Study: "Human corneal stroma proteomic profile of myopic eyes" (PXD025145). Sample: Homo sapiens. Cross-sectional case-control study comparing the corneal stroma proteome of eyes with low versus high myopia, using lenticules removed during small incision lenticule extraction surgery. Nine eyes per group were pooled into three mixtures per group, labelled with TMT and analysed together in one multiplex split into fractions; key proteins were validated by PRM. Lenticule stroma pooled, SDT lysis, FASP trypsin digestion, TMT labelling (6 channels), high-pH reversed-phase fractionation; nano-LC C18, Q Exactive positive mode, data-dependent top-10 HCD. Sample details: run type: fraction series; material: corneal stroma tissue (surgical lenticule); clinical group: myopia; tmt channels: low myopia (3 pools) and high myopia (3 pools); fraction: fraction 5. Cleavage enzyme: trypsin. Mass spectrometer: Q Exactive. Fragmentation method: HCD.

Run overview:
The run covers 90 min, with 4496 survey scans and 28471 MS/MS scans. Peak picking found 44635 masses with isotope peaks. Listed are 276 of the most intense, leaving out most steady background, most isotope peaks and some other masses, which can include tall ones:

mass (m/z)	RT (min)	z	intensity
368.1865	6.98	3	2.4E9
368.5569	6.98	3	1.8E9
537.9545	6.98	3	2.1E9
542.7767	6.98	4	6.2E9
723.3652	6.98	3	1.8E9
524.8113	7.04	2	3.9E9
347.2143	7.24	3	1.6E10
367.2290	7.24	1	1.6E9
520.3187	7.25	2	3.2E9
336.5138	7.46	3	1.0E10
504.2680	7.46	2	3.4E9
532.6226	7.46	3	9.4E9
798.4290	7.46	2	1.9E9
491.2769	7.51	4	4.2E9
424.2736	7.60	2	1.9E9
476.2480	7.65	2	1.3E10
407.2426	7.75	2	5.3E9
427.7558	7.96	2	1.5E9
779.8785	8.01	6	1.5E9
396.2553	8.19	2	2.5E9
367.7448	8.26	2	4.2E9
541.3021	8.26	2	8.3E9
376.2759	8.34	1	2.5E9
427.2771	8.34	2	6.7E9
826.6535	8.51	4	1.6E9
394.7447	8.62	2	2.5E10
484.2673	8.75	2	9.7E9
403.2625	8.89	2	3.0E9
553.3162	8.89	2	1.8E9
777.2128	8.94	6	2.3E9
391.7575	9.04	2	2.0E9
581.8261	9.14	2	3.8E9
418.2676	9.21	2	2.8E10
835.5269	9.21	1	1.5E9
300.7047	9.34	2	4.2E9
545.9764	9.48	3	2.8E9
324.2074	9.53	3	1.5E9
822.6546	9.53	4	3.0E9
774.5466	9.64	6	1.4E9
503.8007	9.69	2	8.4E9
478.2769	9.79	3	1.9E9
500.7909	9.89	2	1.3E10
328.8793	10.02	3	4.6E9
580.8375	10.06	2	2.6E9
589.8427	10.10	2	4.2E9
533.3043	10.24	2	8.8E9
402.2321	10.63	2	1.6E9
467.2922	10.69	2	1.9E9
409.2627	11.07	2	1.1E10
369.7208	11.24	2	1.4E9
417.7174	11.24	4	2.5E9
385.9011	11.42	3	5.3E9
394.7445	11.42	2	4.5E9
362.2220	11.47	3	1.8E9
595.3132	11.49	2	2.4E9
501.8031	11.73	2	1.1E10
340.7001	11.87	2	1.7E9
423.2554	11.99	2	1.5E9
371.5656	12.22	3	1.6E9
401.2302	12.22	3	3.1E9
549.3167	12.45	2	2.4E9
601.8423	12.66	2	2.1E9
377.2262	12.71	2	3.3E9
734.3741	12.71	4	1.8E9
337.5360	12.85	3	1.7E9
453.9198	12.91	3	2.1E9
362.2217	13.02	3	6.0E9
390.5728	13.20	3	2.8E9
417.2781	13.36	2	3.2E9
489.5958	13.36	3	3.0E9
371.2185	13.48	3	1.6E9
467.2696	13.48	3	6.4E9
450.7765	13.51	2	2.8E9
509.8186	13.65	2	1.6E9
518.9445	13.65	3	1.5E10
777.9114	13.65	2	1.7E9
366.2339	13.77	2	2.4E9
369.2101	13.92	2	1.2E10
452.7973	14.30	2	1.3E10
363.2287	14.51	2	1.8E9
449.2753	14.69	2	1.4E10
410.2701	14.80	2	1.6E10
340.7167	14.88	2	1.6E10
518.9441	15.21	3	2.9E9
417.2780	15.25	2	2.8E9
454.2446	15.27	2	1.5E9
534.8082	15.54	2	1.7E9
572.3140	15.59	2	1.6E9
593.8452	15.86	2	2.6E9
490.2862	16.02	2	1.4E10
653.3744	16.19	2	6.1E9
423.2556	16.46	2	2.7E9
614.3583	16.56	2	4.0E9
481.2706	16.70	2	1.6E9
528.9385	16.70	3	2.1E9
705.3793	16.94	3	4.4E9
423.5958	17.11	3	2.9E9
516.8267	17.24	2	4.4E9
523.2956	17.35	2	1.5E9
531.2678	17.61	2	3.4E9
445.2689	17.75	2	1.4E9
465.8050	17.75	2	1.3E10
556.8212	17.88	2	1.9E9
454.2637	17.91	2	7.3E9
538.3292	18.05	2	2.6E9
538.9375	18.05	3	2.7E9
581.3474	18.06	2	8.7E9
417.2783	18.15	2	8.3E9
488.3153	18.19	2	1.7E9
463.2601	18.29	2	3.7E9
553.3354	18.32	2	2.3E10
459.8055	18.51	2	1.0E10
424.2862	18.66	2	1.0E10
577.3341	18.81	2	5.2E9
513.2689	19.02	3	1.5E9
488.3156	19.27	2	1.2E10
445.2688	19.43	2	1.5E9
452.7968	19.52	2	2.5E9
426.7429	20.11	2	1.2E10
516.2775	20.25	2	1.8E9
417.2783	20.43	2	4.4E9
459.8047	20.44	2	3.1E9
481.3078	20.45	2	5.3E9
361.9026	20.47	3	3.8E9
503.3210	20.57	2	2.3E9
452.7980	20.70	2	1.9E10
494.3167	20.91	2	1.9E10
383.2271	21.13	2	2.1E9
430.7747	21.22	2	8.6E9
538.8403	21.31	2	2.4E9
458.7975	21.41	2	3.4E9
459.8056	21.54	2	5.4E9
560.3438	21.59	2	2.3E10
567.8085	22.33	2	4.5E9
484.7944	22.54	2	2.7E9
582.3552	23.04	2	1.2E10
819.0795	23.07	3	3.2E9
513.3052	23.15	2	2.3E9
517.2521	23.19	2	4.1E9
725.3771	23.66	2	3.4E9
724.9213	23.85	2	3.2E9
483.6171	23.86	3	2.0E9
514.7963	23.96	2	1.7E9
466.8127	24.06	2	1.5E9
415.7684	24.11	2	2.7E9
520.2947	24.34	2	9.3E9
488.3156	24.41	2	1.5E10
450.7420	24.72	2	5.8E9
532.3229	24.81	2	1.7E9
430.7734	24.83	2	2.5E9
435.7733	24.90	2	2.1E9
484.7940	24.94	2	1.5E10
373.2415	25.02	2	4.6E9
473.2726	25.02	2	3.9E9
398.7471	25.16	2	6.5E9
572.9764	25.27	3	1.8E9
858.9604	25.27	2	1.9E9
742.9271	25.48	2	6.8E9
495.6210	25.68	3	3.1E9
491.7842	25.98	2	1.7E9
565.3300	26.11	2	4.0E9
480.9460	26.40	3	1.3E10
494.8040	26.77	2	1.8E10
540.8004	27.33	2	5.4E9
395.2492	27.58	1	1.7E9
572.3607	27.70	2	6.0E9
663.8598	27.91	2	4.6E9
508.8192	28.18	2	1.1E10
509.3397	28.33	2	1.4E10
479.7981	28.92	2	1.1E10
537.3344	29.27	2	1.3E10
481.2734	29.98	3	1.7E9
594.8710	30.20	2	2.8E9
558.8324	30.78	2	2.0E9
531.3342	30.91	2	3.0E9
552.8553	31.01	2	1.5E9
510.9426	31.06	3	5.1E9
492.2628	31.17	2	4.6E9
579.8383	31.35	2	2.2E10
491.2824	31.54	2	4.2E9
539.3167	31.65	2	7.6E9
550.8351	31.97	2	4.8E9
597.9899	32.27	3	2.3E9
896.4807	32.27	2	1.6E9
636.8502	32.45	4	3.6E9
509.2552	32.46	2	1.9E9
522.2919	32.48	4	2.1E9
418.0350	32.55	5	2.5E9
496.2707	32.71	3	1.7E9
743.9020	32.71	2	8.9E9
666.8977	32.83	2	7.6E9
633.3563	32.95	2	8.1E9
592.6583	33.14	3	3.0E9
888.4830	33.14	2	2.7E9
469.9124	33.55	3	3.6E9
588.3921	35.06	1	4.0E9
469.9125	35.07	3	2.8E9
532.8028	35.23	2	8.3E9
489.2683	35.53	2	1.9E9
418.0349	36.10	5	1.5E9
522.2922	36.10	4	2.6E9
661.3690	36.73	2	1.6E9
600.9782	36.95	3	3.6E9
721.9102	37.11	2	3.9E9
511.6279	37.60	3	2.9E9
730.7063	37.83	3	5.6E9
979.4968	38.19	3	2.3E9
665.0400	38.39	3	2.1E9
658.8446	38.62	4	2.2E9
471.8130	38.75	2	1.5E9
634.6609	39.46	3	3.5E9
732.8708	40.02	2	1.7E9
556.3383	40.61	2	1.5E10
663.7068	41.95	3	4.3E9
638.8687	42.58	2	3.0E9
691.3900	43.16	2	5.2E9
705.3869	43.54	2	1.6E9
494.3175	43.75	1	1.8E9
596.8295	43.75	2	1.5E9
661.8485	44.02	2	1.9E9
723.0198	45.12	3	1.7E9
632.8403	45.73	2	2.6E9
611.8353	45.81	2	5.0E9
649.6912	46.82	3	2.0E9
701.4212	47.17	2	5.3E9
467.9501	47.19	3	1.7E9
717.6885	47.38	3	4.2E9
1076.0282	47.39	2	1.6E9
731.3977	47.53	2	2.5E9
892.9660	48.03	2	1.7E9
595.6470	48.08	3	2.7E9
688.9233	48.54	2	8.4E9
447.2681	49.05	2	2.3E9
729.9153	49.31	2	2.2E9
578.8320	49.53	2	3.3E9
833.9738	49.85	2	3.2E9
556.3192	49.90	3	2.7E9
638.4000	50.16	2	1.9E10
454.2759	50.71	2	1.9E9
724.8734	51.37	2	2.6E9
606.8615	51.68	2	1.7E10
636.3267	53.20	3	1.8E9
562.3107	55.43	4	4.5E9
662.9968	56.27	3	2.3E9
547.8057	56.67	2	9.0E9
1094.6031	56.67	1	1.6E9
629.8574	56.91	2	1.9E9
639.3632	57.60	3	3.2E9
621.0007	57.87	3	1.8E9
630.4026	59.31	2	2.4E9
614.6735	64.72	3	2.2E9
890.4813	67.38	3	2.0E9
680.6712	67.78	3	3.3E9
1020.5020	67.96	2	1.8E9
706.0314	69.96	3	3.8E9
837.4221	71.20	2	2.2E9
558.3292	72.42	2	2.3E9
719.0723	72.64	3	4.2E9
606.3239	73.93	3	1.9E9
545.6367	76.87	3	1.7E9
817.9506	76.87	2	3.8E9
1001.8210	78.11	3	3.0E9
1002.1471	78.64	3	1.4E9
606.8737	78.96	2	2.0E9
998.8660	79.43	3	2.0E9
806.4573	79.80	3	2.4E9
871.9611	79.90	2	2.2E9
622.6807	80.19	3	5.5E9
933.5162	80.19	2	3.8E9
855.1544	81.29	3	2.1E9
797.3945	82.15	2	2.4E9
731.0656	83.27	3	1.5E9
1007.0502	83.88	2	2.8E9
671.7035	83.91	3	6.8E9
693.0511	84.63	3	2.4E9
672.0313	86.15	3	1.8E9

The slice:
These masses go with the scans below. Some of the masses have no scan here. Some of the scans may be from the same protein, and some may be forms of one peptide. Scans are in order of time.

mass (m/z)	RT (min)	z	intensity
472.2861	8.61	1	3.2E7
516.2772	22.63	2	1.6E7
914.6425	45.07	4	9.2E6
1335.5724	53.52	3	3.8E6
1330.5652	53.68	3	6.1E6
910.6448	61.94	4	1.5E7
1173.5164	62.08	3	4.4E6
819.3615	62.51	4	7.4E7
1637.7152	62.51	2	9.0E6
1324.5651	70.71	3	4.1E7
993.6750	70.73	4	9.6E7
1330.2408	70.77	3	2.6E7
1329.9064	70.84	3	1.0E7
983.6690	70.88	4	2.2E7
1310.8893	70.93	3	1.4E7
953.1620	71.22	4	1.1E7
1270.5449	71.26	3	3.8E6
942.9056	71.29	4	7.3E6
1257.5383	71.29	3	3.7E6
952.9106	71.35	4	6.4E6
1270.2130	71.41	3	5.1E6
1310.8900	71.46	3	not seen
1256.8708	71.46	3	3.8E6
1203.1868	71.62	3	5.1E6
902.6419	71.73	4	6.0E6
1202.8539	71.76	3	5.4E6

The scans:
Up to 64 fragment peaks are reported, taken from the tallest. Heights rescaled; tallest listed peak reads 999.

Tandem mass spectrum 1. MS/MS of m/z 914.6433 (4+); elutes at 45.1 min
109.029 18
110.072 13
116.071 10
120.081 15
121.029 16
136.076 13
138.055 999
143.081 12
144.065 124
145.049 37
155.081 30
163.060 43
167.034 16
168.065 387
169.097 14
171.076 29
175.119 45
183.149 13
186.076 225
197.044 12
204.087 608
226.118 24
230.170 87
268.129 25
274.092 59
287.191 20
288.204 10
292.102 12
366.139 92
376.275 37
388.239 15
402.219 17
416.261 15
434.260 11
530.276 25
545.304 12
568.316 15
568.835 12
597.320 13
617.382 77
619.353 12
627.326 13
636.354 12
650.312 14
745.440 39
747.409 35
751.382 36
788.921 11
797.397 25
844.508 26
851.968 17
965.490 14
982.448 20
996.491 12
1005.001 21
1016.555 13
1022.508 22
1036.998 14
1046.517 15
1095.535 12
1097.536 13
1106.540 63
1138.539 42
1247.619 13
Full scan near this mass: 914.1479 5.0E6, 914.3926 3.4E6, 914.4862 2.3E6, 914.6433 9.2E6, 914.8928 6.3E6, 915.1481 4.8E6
ID: (+229.16)-GTFTDC(+57.02)ALANM(+15.99)TEQIR plus an N-glycan near 1582 Da; its composition is open, taking the precursor as the M+1 isotope peak (very likely)
Protein: Collagen alpha-2(VI) chain (COL6A2, P12110)
Peak labels: 120.081 -> imm F, 138.055 -> HexNAc fragment oxonium, 144.065 -> HexNAc fragment oxonium, 168.065 -> HexNAc-2H2O oxonium, 175.119 -> y1, 186.076 -> HexNAc-H2O oxonium, 204.087 -> HexNAc oxonium, 230.170 -> intact tag, 287.191 -> b1, 288.204 -> y2, 366.139 -> HexHexNAc oxonium, 388.239 -> b2, 416.261 -> y3, 545.304 -> y4, 636.354 -> b4, 751.382 -> b5, 982.448 -> b7, 1036.998 -> Y0²⁺, 1095.535 -> b8, 1138.539 -> Y1²⁺

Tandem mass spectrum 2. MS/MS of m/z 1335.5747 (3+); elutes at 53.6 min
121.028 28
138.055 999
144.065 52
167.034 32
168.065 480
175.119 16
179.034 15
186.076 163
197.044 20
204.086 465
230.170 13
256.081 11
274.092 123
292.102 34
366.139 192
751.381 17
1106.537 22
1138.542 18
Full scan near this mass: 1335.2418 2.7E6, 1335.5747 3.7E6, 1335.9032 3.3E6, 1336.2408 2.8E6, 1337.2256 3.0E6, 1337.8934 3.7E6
ID: unidentified

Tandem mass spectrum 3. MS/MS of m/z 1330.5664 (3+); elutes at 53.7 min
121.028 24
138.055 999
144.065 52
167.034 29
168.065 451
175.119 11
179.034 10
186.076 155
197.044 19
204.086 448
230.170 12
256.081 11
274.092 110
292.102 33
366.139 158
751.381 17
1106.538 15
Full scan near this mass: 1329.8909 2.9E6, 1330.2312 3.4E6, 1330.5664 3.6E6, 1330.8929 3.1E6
ID: unknown

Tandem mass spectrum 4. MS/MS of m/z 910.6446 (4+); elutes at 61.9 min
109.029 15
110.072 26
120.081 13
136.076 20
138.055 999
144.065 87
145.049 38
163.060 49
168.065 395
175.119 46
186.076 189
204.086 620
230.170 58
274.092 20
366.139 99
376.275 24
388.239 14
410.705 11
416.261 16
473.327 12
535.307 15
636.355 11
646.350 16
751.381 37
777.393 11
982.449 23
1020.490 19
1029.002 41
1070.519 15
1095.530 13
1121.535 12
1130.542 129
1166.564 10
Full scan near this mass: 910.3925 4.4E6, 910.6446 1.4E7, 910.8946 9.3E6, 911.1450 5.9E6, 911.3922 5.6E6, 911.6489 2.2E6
ID: (+229.16)-GTFTDC(+57.02)ALAN(+1581.56)MTEQIR as its M+1 isotope (very likely)
Protein: Collagen alpha-2(VI) chain (COL6A2, P12110)
Peak labels: 120.081 -> imm F, 138.055 -> HexNAc fragment oxonium, 144.065 -> HexNAc fragment oxonium, 168.065 -> HexNAc-2H2O oxonium, 175.119 -> y1, 186.076 -> HexNAc-H2O oxonium, 204.086 -> HexNAc oxonium, 230.170 -> intact tag, 366.139 -> HexHexNAc oxonium, 388.239 -> b2, 416.261 -> y3, 535.307 -> b3, 636.355 -> b4, 646.350 -> y5, 751.381 -> b5, 777.393 -> y6, 982.449 -> b7, 1029.002 -> Y0²⁺, 1095.530 -> b8, 1130.542 -> Y1²⁺, 1166.564 -> b9

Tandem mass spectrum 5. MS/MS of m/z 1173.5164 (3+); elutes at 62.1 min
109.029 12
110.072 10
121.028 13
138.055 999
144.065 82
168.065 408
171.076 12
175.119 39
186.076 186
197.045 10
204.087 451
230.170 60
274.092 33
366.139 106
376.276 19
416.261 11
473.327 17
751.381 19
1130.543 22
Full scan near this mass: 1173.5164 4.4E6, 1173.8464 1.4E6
ID: unassigned

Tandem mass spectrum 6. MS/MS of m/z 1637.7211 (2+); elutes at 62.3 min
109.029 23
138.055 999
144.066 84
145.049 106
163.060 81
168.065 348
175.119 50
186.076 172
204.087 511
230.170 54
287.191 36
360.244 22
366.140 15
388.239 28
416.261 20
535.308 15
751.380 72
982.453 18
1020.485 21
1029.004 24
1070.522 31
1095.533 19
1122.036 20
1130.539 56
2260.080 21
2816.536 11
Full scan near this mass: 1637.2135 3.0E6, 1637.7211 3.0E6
ID: (+229.16)-GTFTDC(+57.02)ALAN(+1216.42)MTEQIR as its M+1 isotope (very likely)
Protein: Collagen alpha-2(VI) chain (COL6A2, P12110)
Peak labels: 138.055 -> HexNAc fragment oxonium, 144.066 -> HexNAc fragment oxonium, 168.065 -> HexNAc-2H2O oxonium, 175.119 -> y1, 186.076 -> HexNAc-H2O oxonium, 204.087 -> HexNAc oxonium, 230.170 -> intact tag, 287.191 -> b1, 360.244 -> a2, 366.140 -> HexHexNAc oxonium, 388.239 -> b2, 416.261 -> y3, 535.308 -> b3, 751.380 -> b5, 982.453 -> b7, 1029.004 -> Y0²⁺, 1095.533 -> b8, 1130.539 -> Y1²⁺, 2260.080 -> Y1

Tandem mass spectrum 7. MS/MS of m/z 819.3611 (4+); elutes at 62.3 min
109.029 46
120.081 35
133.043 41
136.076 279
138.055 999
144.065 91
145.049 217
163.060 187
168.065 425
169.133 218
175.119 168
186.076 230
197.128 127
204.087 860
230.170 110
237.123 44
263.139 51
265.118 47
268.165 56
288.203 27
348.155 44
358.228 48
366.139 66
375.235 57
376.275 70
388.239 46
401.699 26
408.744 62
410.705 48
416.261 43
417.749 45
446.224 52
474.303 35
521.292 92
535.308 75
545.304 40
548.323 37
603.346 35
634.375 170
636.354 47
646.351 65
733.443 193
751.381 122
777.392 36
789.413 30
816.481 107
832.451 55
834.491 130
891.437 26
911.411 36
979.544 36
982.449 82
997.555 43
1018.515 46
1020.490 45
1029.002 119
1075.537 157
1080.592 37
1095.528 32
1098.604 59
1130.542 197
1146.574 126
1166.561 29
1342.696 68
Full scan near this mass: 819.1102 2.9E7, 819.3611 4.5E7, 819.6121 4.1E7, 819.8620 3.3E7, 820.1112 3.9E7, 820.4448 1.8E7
ID: (+229.16)-GTFTDC(+57.02)ALAN(+1216.42)MTEQIR as its M+1 isotope (very likely)
Protein: Collagen alpha-2(VI) chain (COL6A2, P12110)
Peak labels: 120.081 -> imm F, 133.043 -> imm C(cam), 138.055 -> HexNAc fragment oxonium, 144.065 -> HexNAc fragment oxonium, 168.065 -> HexNAc-2H2O oxonium, 175.119 -> y1, 186.076 -> HexNAc-H2O oxonium, 204.087 -> HexNAc oxonium, 230.170 -> intact tag, 288.203 -> y2, 366.139 -> HexHexNAc oxonium, 388.239 -> b2, 416.261 -> y3, 446.224 -> y7²⁺, 535.308 -> b3, 545.304 -> y4, 636.354 -> b4, 646.351 -> y5, 751.381 -> b5, 777.392 -> y6, 891.437 -> y7, 911.411 -> b6, 982.449 -> b7, 1029.002 -> Y0²⁺, 1095.528 -> b8, 1130.542 -> Y1²⁺, 1166.561 -> b9

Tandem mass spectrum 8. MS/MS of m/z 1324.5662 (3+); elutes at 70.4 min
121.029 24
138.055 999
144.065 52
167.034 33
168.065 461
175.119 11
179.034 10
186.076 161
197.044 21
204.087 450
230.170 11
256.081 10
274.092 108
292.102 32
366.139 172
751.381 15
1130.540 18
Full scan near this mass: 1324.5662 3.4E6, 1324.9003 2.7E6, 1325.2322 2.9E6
ID: unknown

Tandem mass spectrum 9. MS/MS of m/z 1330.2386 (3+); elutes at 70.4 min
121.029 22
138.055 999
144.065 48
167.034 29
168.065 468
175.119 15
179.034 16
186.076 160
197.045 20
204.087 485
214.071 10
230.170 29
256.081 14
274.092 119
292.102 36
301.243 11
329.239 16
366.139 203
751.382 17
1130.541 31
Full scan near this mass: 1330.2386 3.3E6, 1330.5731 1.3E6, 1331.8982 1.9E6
ID: no peptide assigned

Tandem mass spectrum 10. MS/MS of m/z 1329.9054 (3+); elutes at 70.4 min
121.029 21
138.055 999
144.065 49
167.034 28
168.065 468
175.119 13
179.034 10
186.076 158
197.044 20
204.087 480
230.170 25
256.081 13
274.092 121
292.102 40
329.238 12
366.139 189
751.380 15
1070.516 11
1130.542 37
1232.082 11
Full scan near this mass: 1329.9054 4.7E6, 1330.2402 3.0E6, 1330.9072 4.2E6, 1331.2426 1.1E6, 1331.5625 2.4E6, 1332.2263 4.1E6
ID: no confident match

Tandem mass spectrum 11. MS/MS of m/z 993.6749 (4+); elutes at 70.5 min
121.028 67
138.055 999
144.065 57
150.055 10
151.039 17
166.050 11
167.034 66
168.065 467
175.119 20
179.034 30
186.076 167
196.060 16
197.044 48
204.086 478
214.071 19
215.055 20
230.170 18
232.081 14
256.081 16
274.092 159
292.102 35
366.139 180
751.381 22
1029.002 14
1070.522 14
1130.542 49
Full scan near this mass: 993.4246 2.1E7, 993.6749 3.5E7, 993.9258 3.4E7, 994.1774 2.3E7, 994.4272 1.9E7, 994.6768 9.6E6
ID: unknown

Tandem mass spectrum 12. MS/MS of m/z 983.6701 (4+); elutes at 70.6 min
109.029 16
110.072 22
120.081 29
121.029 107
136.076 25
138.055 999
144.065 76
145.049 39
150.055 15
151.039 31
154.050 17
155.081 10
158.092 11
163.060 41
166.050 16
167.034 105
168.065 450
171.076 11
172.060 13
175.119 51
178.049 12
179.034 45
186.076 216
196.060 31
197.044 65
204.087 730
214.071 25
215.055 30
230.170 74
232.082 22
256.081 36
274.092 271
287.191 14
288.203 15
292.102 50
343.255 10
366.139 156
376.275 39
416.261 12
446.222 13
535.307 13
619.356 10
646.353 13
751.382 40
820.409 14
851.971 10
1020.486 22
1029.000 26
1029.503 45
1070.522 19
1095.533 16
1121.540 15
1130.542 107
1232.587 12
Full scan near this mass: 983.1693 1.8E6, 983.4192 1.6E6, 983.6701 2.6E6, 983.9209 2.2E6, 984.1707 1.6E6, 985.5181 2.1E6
ID: (+229.16)-GTFTDC(+57.02)ALAN(+1872.65)MTEQIR as its M+2 isotope (very likely)
Protein: Collagen alpha-2(VI) chain (COL6A2, P12110)
Peak labels: 120.081 -> imm F, 138.055 -> HexNAc fragment oxonium, 144.065 -> HexNAc fragment oxonium, 158.092 -> y1-NH3, 168.065 -> HexNAc-2H2O oxonium, 175.119 -> y1, 186.076 -> HexNAc-H2O oxonium, 204.087 -> HexNAc oxonium, 230.170 -> intact tag, 274.092 -> NeuAc-H2O oxonium, 287.191 -> b1, 288.203 -> y2, 292.102 -> NeuAc oxonium, 366.139 -> HexHexNAc oxonium, 416.261 -> y3, 446.222 -> y7²⁺, 535.307 -> b3, 646.353 -> y5, 751.382 -> b5, 1029.000 -> Y0²⁺, 1029.503 -> Y0²⁺ isotope, 1095.533 -> b8, 1130.542 -> Y1²⁺

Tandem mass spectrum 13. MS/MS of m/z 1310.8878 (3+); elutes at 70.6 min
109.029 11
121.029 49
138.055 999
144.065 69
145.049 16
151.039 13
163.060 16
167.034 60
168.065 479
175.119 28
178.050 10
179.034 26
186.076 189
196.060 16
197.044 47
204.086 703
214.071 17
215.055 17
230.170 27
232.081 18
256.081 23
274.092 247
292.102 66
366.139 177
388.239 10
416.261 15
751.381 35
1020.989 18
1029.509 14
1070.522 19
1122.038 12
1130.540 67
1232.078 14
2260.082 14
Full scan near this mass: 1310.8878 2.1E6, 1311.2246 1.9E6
ID: (+229.16)-GTFTDC(+57.02)ALAN(+1872.65)MTEQIR as its M+1 isotope (very likely)
Protein: Collagen alpha-2(VI) chain (COL6A2, P12110)
Peak labels: 138.055 -> HexNAc fragment oxonium, 144.065 -> HexNAc fragment oxonium, 168.065 -> HexNAc-2H2O oxonium, 175.119 -> y1, 186.076 -> HexNAc-H2O oxonium, 204.086 -> HexNAc oxonium, 230.170 -> intact tag, 274.092 -> NeuAc-H2O oxonium, 292.102 -> NeuAc oxonium, 366.139 -> HexHexNAc oxonium, 388.239 -> b2, 416.261 -> y3, 751.381 -> b5, 1130.540 -> Y1²⁺, 1232.078 -> Y2²⁺, 2260.082 -> Y1

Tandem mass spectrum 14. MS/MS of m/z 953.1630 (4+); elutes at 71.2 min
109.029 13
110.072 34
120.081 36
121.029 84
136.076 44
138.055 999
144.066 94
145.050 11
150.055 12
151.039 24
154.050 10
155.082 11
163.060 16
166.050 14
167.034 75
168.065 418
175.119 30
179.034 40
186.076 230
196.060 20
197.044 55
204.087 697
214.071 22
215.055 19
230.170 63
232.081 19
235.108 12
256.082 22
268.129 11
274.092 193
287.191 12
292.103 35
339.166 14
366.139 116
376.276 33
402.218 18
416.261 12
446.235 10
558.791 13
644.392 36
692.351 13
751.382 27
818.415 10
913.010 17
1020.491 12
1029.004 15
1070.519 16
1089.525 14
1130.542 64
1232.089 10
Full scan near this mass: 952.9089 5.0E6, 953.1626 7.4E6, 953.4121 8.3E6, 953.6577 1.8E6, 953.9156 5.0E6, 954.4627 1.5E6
ID: (+229.16)-GTFTDC(+57.02)ALAN(+1751.62)MTEQIR as its M+1 isotope (very likely)
Protein: Collagen alpha-2(VI) chain (COL6A2, P12110)
Peak labels: 120.081 -> imm F, 138.055 -> HexNAc fragment oxonium, 144.066 -> HexNAc fragment oxonium, 168.065 -> HexNAc-2H2O oxonium, 175.119 -> y1, 186.076 -> HexNAc-H2O oxonium, 204.087 -> HexNAc oxonium, 230.170 -> intact tag, 274.092 -> NeuAc-H2O oxonium, 287.191 -> b1, 292.103 -> NeuAc oxonium, 366.139 -> HexHexNAc oxonium, 416.261 -> y3, 751.382 -> b5, 1029.004 -> Y0²⁺, 1130.542 -> Y1²⁺, 1232.089 -> Y2²⁺

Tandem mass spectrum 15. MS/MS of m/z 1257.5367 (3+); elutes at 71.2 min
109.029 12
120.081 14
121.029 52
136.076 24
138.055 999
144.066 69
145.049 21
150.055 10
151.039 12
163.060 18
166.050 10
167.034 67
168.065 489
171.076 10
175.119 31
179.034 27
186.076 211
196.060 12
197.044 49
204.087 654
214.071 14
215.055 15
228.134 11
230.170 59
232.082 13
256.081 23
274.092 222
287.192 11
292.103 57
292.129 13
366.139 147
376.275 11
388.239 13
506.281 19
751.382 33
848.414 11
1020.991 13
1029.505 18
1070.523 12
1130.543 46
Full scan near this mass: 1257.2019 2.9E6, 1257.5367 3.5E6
ID: none found

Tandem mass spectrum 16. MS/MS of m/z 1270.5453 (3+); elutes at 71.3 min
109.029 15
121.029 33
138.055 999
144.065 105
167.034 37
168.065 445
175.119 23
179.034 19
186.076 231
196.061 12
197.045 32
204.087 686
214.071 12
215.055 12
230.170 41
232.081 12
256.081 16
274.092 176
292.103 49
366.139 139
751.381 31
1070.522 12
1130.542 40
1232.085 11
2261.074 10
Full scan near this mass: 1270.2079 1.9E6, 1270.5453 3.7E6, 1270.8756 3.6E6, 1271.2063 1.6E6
ID: unknown

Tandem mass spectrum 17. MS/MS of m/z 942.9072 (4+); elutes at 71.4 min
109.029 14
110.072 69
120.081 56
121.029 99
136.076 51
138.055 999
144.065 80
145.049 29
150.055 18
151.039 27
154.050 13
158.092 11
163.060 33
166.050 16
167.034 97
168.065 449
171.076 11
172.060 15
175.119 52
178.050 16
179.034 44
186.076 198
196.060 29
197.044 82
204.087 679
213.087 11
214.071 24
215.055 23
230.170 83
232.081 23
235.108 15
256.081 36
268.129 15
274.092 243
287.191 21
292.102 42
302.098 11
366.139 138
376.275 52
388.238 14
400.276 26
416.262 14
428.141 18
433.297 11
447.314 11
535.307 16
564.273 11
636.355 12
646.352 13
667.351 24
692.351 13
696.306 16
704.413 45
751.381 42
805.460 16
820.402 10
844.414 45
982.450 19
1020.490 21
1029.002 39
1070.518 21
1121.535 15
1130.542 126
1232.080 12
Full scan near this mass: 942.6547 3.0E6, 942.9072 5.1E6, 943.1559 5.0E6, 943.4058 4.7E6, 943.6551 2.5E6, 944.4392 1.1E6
ID: (+229.16)-GTFTDC(+57.02)ALAN(+1710.60)MTEQIR as its M+1 isotope (very likely)
Protein: Collagen alpha-2(VI) chain (COL6A2, P12110)
Peak labels: 120.081 -> imm F, 138.055 -> HexNAc fragment oxonium, 144.065 -> HexNAc fragment oxonium, 158.092 -> y1-NH3, 168.065 -> HexNAc-2H2O oxonium, 175.119 -> y1, 186.076 -> HexNAc-H2O oxonium, 204.087 -> HexNAc oxonium, 230.170 -> intact tag, 274.092 -> NeuAc-H2O oxonium, 287.191 -> b1, 292.102 -> NeuAc oxonium, 366.139 -> HexHexNAc oxonium, 388.238 -> b2, 416.262 -> y3, 535.307 -> b3, 636.355 -> b4, 646.352 -> y5, 751.381 -> b5, 982.450 -> b7, 1029.002 -> Y0²⁺, 1130.542 -> Y1²⁺, 1232.080 -> Y2²⁺

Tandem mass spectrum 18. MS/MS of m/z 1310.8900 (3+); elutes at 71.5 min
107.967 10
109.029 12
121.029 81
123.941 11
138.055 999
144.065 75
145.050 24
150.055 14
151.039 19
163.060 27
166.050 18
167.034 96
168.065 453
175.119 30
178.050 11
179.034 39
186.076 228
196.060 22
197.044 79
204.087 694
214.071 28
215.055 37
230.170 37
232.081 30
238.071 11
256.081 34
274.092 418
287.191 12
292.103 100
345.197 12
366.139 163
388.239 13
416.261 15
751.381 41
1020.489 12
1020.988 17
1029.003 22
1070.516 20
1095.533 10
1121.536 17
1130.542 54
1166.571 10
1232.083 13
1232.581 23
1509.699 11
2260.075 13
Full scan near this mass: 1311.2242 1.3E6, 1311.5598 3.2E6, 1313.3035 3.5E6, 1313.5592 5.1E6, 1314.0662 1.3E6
ID: (+229.16)-GTFTDC(+57.02)ALAN(+1872.65)MTEQIR as its M+1 isotope (very likely)
Protein: Collagen alpha-2(VI) chain (COL6A2, P12110)
Peak labels: 138.055 -> HexNAc fragment oxonium, 144.065 -> HexNAc fragment oxonium, 168.065 -> HexNAc-2H2O oxonium, 175.119 -> y1, 186.076 -> HexNAc-H2O oxonium, 204.087 -> HexNAc oxonium, 230.170 -> intact tag, 274.092 -> NeuAc-H2O oxonium, 287.191 -> b1, 292.103 -> NeuAc oxonium, 366.139 -> HexHexNAc oxonium, 388.239 -> b2, 416.261 -> y3, 751.381 -> b5, 1029.003 -> Y0²⁺, 1095.533 -> b8, 1130.542 -> Y1²⁺, 1166.571 -> b9, 1232.083 -> Y2²⁺, 1232.581 -> Y2²⁺ isotope, 2260.075 -> Y1

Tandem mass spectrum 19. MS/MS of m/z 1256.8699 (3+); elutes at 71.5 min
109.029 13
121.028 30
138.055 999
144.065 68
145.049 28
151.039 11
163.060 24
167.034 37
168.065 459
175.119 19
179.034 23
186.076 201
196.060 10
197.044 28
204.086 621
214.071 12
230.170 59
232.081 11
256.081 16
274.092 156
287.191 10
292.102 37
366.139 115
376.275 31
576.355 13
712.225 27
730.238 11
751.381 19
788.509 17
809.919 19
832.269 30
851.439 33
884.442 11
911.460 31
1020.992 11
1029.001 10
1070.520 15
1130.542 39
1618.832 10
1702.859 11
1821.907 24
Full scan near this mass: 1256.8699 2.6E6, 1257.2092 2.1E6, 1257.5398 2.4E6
ID: (+229.16)-GTFTDC(+57.02)ALAN(+1710.60)MTEQIR as its M+1 isotope (very likely)
Protein: Collagen alpha-2(VI) chain (COL6A2, P12110)
Peak labels: 138.055 -> HexNAc fragment oxonium, 144.065 -> HexNAc fragment oxonium, 168.065 -> HexNAc-2H2O oxonium, 175.119 -> y1, 186.076 -> HexNAc-H2O oxonium, 204.086 -> HexNAc oxonium, 230.170 -> intact tag, 274.092 -> NeuAc-H2O oxonium, 287.191 -> b1, 292.102 -> NeuAc oxonium, 366.139 -> HexHexNAc oxonium, 751.381 -> b5, 1029.001 -> Y0²⁺, 1130.542 -> Y1²⁺

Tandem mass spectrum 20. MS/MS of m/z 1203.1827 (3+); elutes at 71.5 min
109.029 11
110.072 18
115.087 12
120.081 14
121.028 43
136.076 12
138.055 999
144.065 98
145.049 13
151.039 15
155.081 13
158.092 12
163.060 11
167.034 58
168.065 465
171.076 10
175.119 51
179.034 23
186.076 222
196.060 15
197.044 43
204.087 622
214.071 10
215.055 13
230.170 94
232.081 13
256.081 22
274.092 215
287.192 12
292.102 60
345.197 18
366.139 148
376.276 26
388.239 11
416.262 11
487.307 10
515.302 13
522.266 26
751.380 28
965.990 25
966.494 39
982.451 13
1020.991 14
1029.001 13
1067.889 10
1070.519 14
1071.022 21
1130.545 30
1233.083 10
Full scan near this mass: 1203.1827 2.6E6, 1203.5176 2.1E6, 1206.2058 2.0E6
ID: (+229.16)-GTFTDC(+57.02)ALAN(+1548.54)MTEQIR as its M+2 isotope (very likely)
Protein: Collagen alpha-2(VI) chain (COL6A2, P12110)
Peak labels: 120.081 -> imm F, 138.055 -> HexNAc fragment oxonium, 144.065 -> HexNAc fragment oxonium, 158.092 -> y1-NH3, 168.065 -> HexNAc-2H2O oxonium, 175.119 -> y1, 186.076 -> HexNAc-H2O oxonium, 204.087 -> HexNAc oxonium, 230.170 -> intact tag, 274.092 -> NeuAc-H2O oxonium, 287.192 -> b1, 292.102 -> NeuAc oxonium, 366.139 -> HexHexNAc oxonium, 388.239 -> b2, 416.262 -> y3, 751.380 -> b5, 982.451 -> b7, 1029.001 -> Y0²⁺, 1130.545 -> Y1²⁺

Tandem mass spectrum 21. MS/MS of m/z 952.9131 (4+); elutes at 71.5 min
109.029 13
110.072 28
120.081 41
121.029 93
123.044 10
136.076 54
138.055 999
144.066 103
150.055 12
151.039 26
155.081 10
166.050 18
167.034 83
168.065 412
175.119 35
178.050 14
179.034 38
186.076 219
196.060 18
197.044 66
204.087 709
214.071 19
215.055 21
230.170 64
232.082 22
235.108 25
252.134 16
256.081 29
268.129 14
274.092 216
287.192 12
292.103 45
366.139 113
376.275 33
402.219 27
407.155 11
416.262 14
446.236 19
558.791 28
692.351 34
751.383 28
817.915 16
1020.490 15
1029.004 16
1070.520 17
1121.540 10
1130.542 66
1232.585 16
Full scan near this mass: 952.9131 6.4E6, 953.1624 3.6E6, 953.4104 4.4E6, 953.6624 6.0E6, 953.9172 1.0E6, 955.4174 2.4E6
ID: (+229.16)-GTFTDC(+57.02)ALAN(+1751.62)MTEQIR (very likely)
Protein: Collagen alpha-2(VI) chain (COL6A2, P12110)
Peak labels: 120.081 -> imm F, 138.055 -> HexNAc fragment oxonium, 144.066 -> HexNAc fragment oxonium, 168.065 -> HexNAc-2H2O oxonium, 175.119 -> y1, 186.076 -> HexNAc-H2O oxonium, 204.087 -> HexNAc oxonium, 230.170 -> intact tag, 274.092 -> NeuAc-H2O oxonium, 287.192 -> b1, 292.103 -> NeuAc oxonium, 366.139 -> HexHexNAc oxonium, 416.262 -> y3, 751.383 -> b5, 1029.004 -> Y0²⁺, 1130.542 -> Y1²⁺

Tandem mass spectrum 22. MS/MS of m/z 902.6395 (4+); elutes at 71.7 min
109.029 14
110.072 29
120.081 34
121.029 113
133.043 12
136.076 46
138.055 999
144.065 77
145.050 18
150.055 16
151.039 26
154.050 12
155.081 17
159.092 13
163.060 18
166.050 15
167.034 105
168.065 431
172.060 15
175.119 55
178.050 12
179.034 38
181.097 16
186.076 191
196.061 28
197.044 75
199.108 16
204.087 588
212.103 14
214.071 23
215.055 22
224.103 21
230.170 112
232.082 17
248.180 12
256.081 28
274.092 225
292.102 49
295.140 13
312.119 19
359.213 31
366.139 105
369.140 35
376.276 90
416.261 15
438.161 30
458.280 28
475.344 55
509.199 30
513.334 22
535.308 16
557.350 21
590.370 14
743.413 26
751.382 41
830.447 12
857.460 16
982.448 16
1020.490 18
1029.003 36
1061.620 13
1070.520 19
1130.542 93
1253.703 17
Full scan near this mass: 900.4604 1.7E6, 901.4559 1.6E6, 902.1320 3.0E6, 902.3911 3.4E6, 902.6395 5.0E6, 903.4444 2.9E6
ID: (+229.16)-GTFTDC(+57.02)ALAN(+1548.54)MTEQIR as its M+2 isotope (very likely)
Protein: Collagen alpha-2(VI) chain (COL6A2, P12110)
Peak labels: 120.081 -> imm F, 133.043 -> imm C(cam), 138.055 -> HexNAc fragment oxonium, 144.065 -> HexNAc fragment oxonium, 168.065 -> HexNAc-2H2O oxonium, 175.119 -> y1, 186.076 -> HexNAc-H2O oxonium, 204.087 -> HexNAc oxonium, 230.170 -> intact tag, 274.092 -> NeuAc-H2O oxonium, 292.102 -> NeuAc oxonium, 366.139 -> HexHexNAc oxonium, 416.261 -> y3, 535.308 -> b3, 751.382 -> b5, 982.448 -> b7, 1029.003 -> Y0²⁺, 1130.542 -> Y1²⁺

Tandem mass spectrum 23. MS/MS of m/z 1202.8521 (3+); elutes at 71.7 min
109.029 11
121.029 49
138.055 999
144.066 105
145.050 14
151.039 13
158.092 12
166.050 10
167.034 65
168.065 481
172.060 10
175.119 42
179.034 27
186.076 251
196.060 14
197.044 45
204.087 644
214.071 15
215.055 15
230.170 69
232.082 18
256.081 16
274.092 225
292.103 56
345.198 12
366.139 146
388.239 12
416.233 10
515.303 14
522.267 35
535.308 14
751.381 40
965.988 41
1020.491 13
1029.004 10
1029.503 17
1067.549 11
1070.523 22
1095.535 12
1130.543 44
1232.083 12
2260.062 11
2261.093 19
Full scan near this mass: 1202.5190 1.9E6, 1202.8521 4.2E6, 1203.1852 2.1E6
ID: (+229.16)-GTFTDC(+57.02)ALAN(+1548.54)MTEQIR as its M+1 isotope (very likely)
Protein: Collagen alpha-2(VI) chain (COL6A2, P12110)
Peak labels: 138.055 -> HexNAc fragment oxonium, 144.066 -> HexNAc fragment oxonium, 158.092 -> y1-NH3, 168.065 -> HexNAc-2H2O oxonium, 175.119 -> y1, 186.076 -> HexNAc-H2O oxonium, 204.087 -> HexNAc oxonium, 230.170 -> intact tag, 274.092 -> NeuAc-H2O oxonium, 292.103 -> NeuAc oxonium, 366.139 -> HexHexNAc oxonium, 388.239 -> b2, 535.308 -> b3, 751.381 -> b5, 1029.004 -> Y0²⁺, 1029.503 -> Y0²⁺ isotope, 1095.535 -> b8, 1130.543 -> Y1²⁺, 1232.083 -> Y2²⁺, 2260.062 -> Y1

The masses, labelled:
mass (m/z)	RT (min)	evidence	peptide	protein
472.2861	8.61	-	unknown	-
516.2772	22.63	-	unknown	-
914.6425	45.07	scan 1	(+229.16)-GTFTDC(+57.02)ALANM(+15.99)TEQIR carrying about 1582 Da of N-glycan of unsettled composition, taking the precursor as the M+1 isotope peak	COL6A2
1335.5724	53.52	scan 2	unknown	-
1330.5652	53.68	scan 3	unknown	-
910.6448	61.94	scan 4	(+229.16)-GTFTDC(+57.02)ALAN(+1581.56)MTEQIR as its M+1 isotope	COL6A2
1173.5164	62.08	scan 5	unknown	-
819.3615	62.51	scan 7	(+229.16)-GTFTDC(+57.02)ALAN(+1216.42)MTEQIR as its M+1 isotope	COL6A2
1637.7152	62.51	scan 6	(+229.16)-GTFTDC(+57.02)ALAN(+1216.42)MTEQIR as its M+1 isotope	COL6A2
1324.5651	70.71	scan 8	unknown	-
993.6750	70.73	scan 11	unknown	-
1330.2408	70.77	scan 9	unknown	-
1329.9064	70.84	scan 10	unknown	-
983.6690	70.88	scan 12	(+229.16)-GTFTDC(+57.02)ALAN(+1872.65)MTEQIR as its M+2 isotope	COL6A2
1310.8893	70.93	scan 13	(+229.16)-GTFTDC(+57.02)ALAN(+1872.65)MTEQIR as its M+1 isotope	COL6A2
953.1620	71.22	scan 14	(+229.16)-GTFTDC(+57.02)ALAN(+1751.62)MTEQIR as its M+1 isotope	COL6A2
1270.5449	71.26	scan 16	unknown	-
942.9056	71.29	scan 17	(+229.16)-GTFTDC(+57.02)ALAN(+1710.60)MTEQIR as its M+1 isotope	COL6A2
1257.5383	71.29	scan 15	unknown	-
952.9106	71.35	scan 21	(+229.16)-GTFTDC(+57.02)ALAN(+1751.62)MTEQIR	COL6A2
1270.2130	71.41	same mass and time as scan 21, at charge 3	(+229.16)-GTFTDC(+57.02)ALAN(+1751.62)MTEQIR	COL6A2
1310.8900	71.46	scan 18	(+229.16)-GTFTDC(+57.02)ALAN(+1872.65)MTEQIR as its M+1 isotope	COL6A2
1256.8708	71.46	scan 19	(+229.16)-GTFTDC(+57.02)ALAN(+1710.60)MTEQIR as its M+1 isotope	COL6A2
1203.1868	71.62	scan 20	(+229.16)-GTFTDC(+57.02)ALAN(+1548.54)MTEQIR as its M+2 isotope	COL6A2
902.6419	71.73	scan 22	(+229.16)-GTFTDC(+57.02)ALAN(+1548.54)MTEQIR as its M+2 isotope	COL6A2
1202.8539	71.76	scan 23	(+229.16)-GTFTDC(+57.02)ALAN(+1548.54)MTEQIR as its M+1 isotope	COL6A2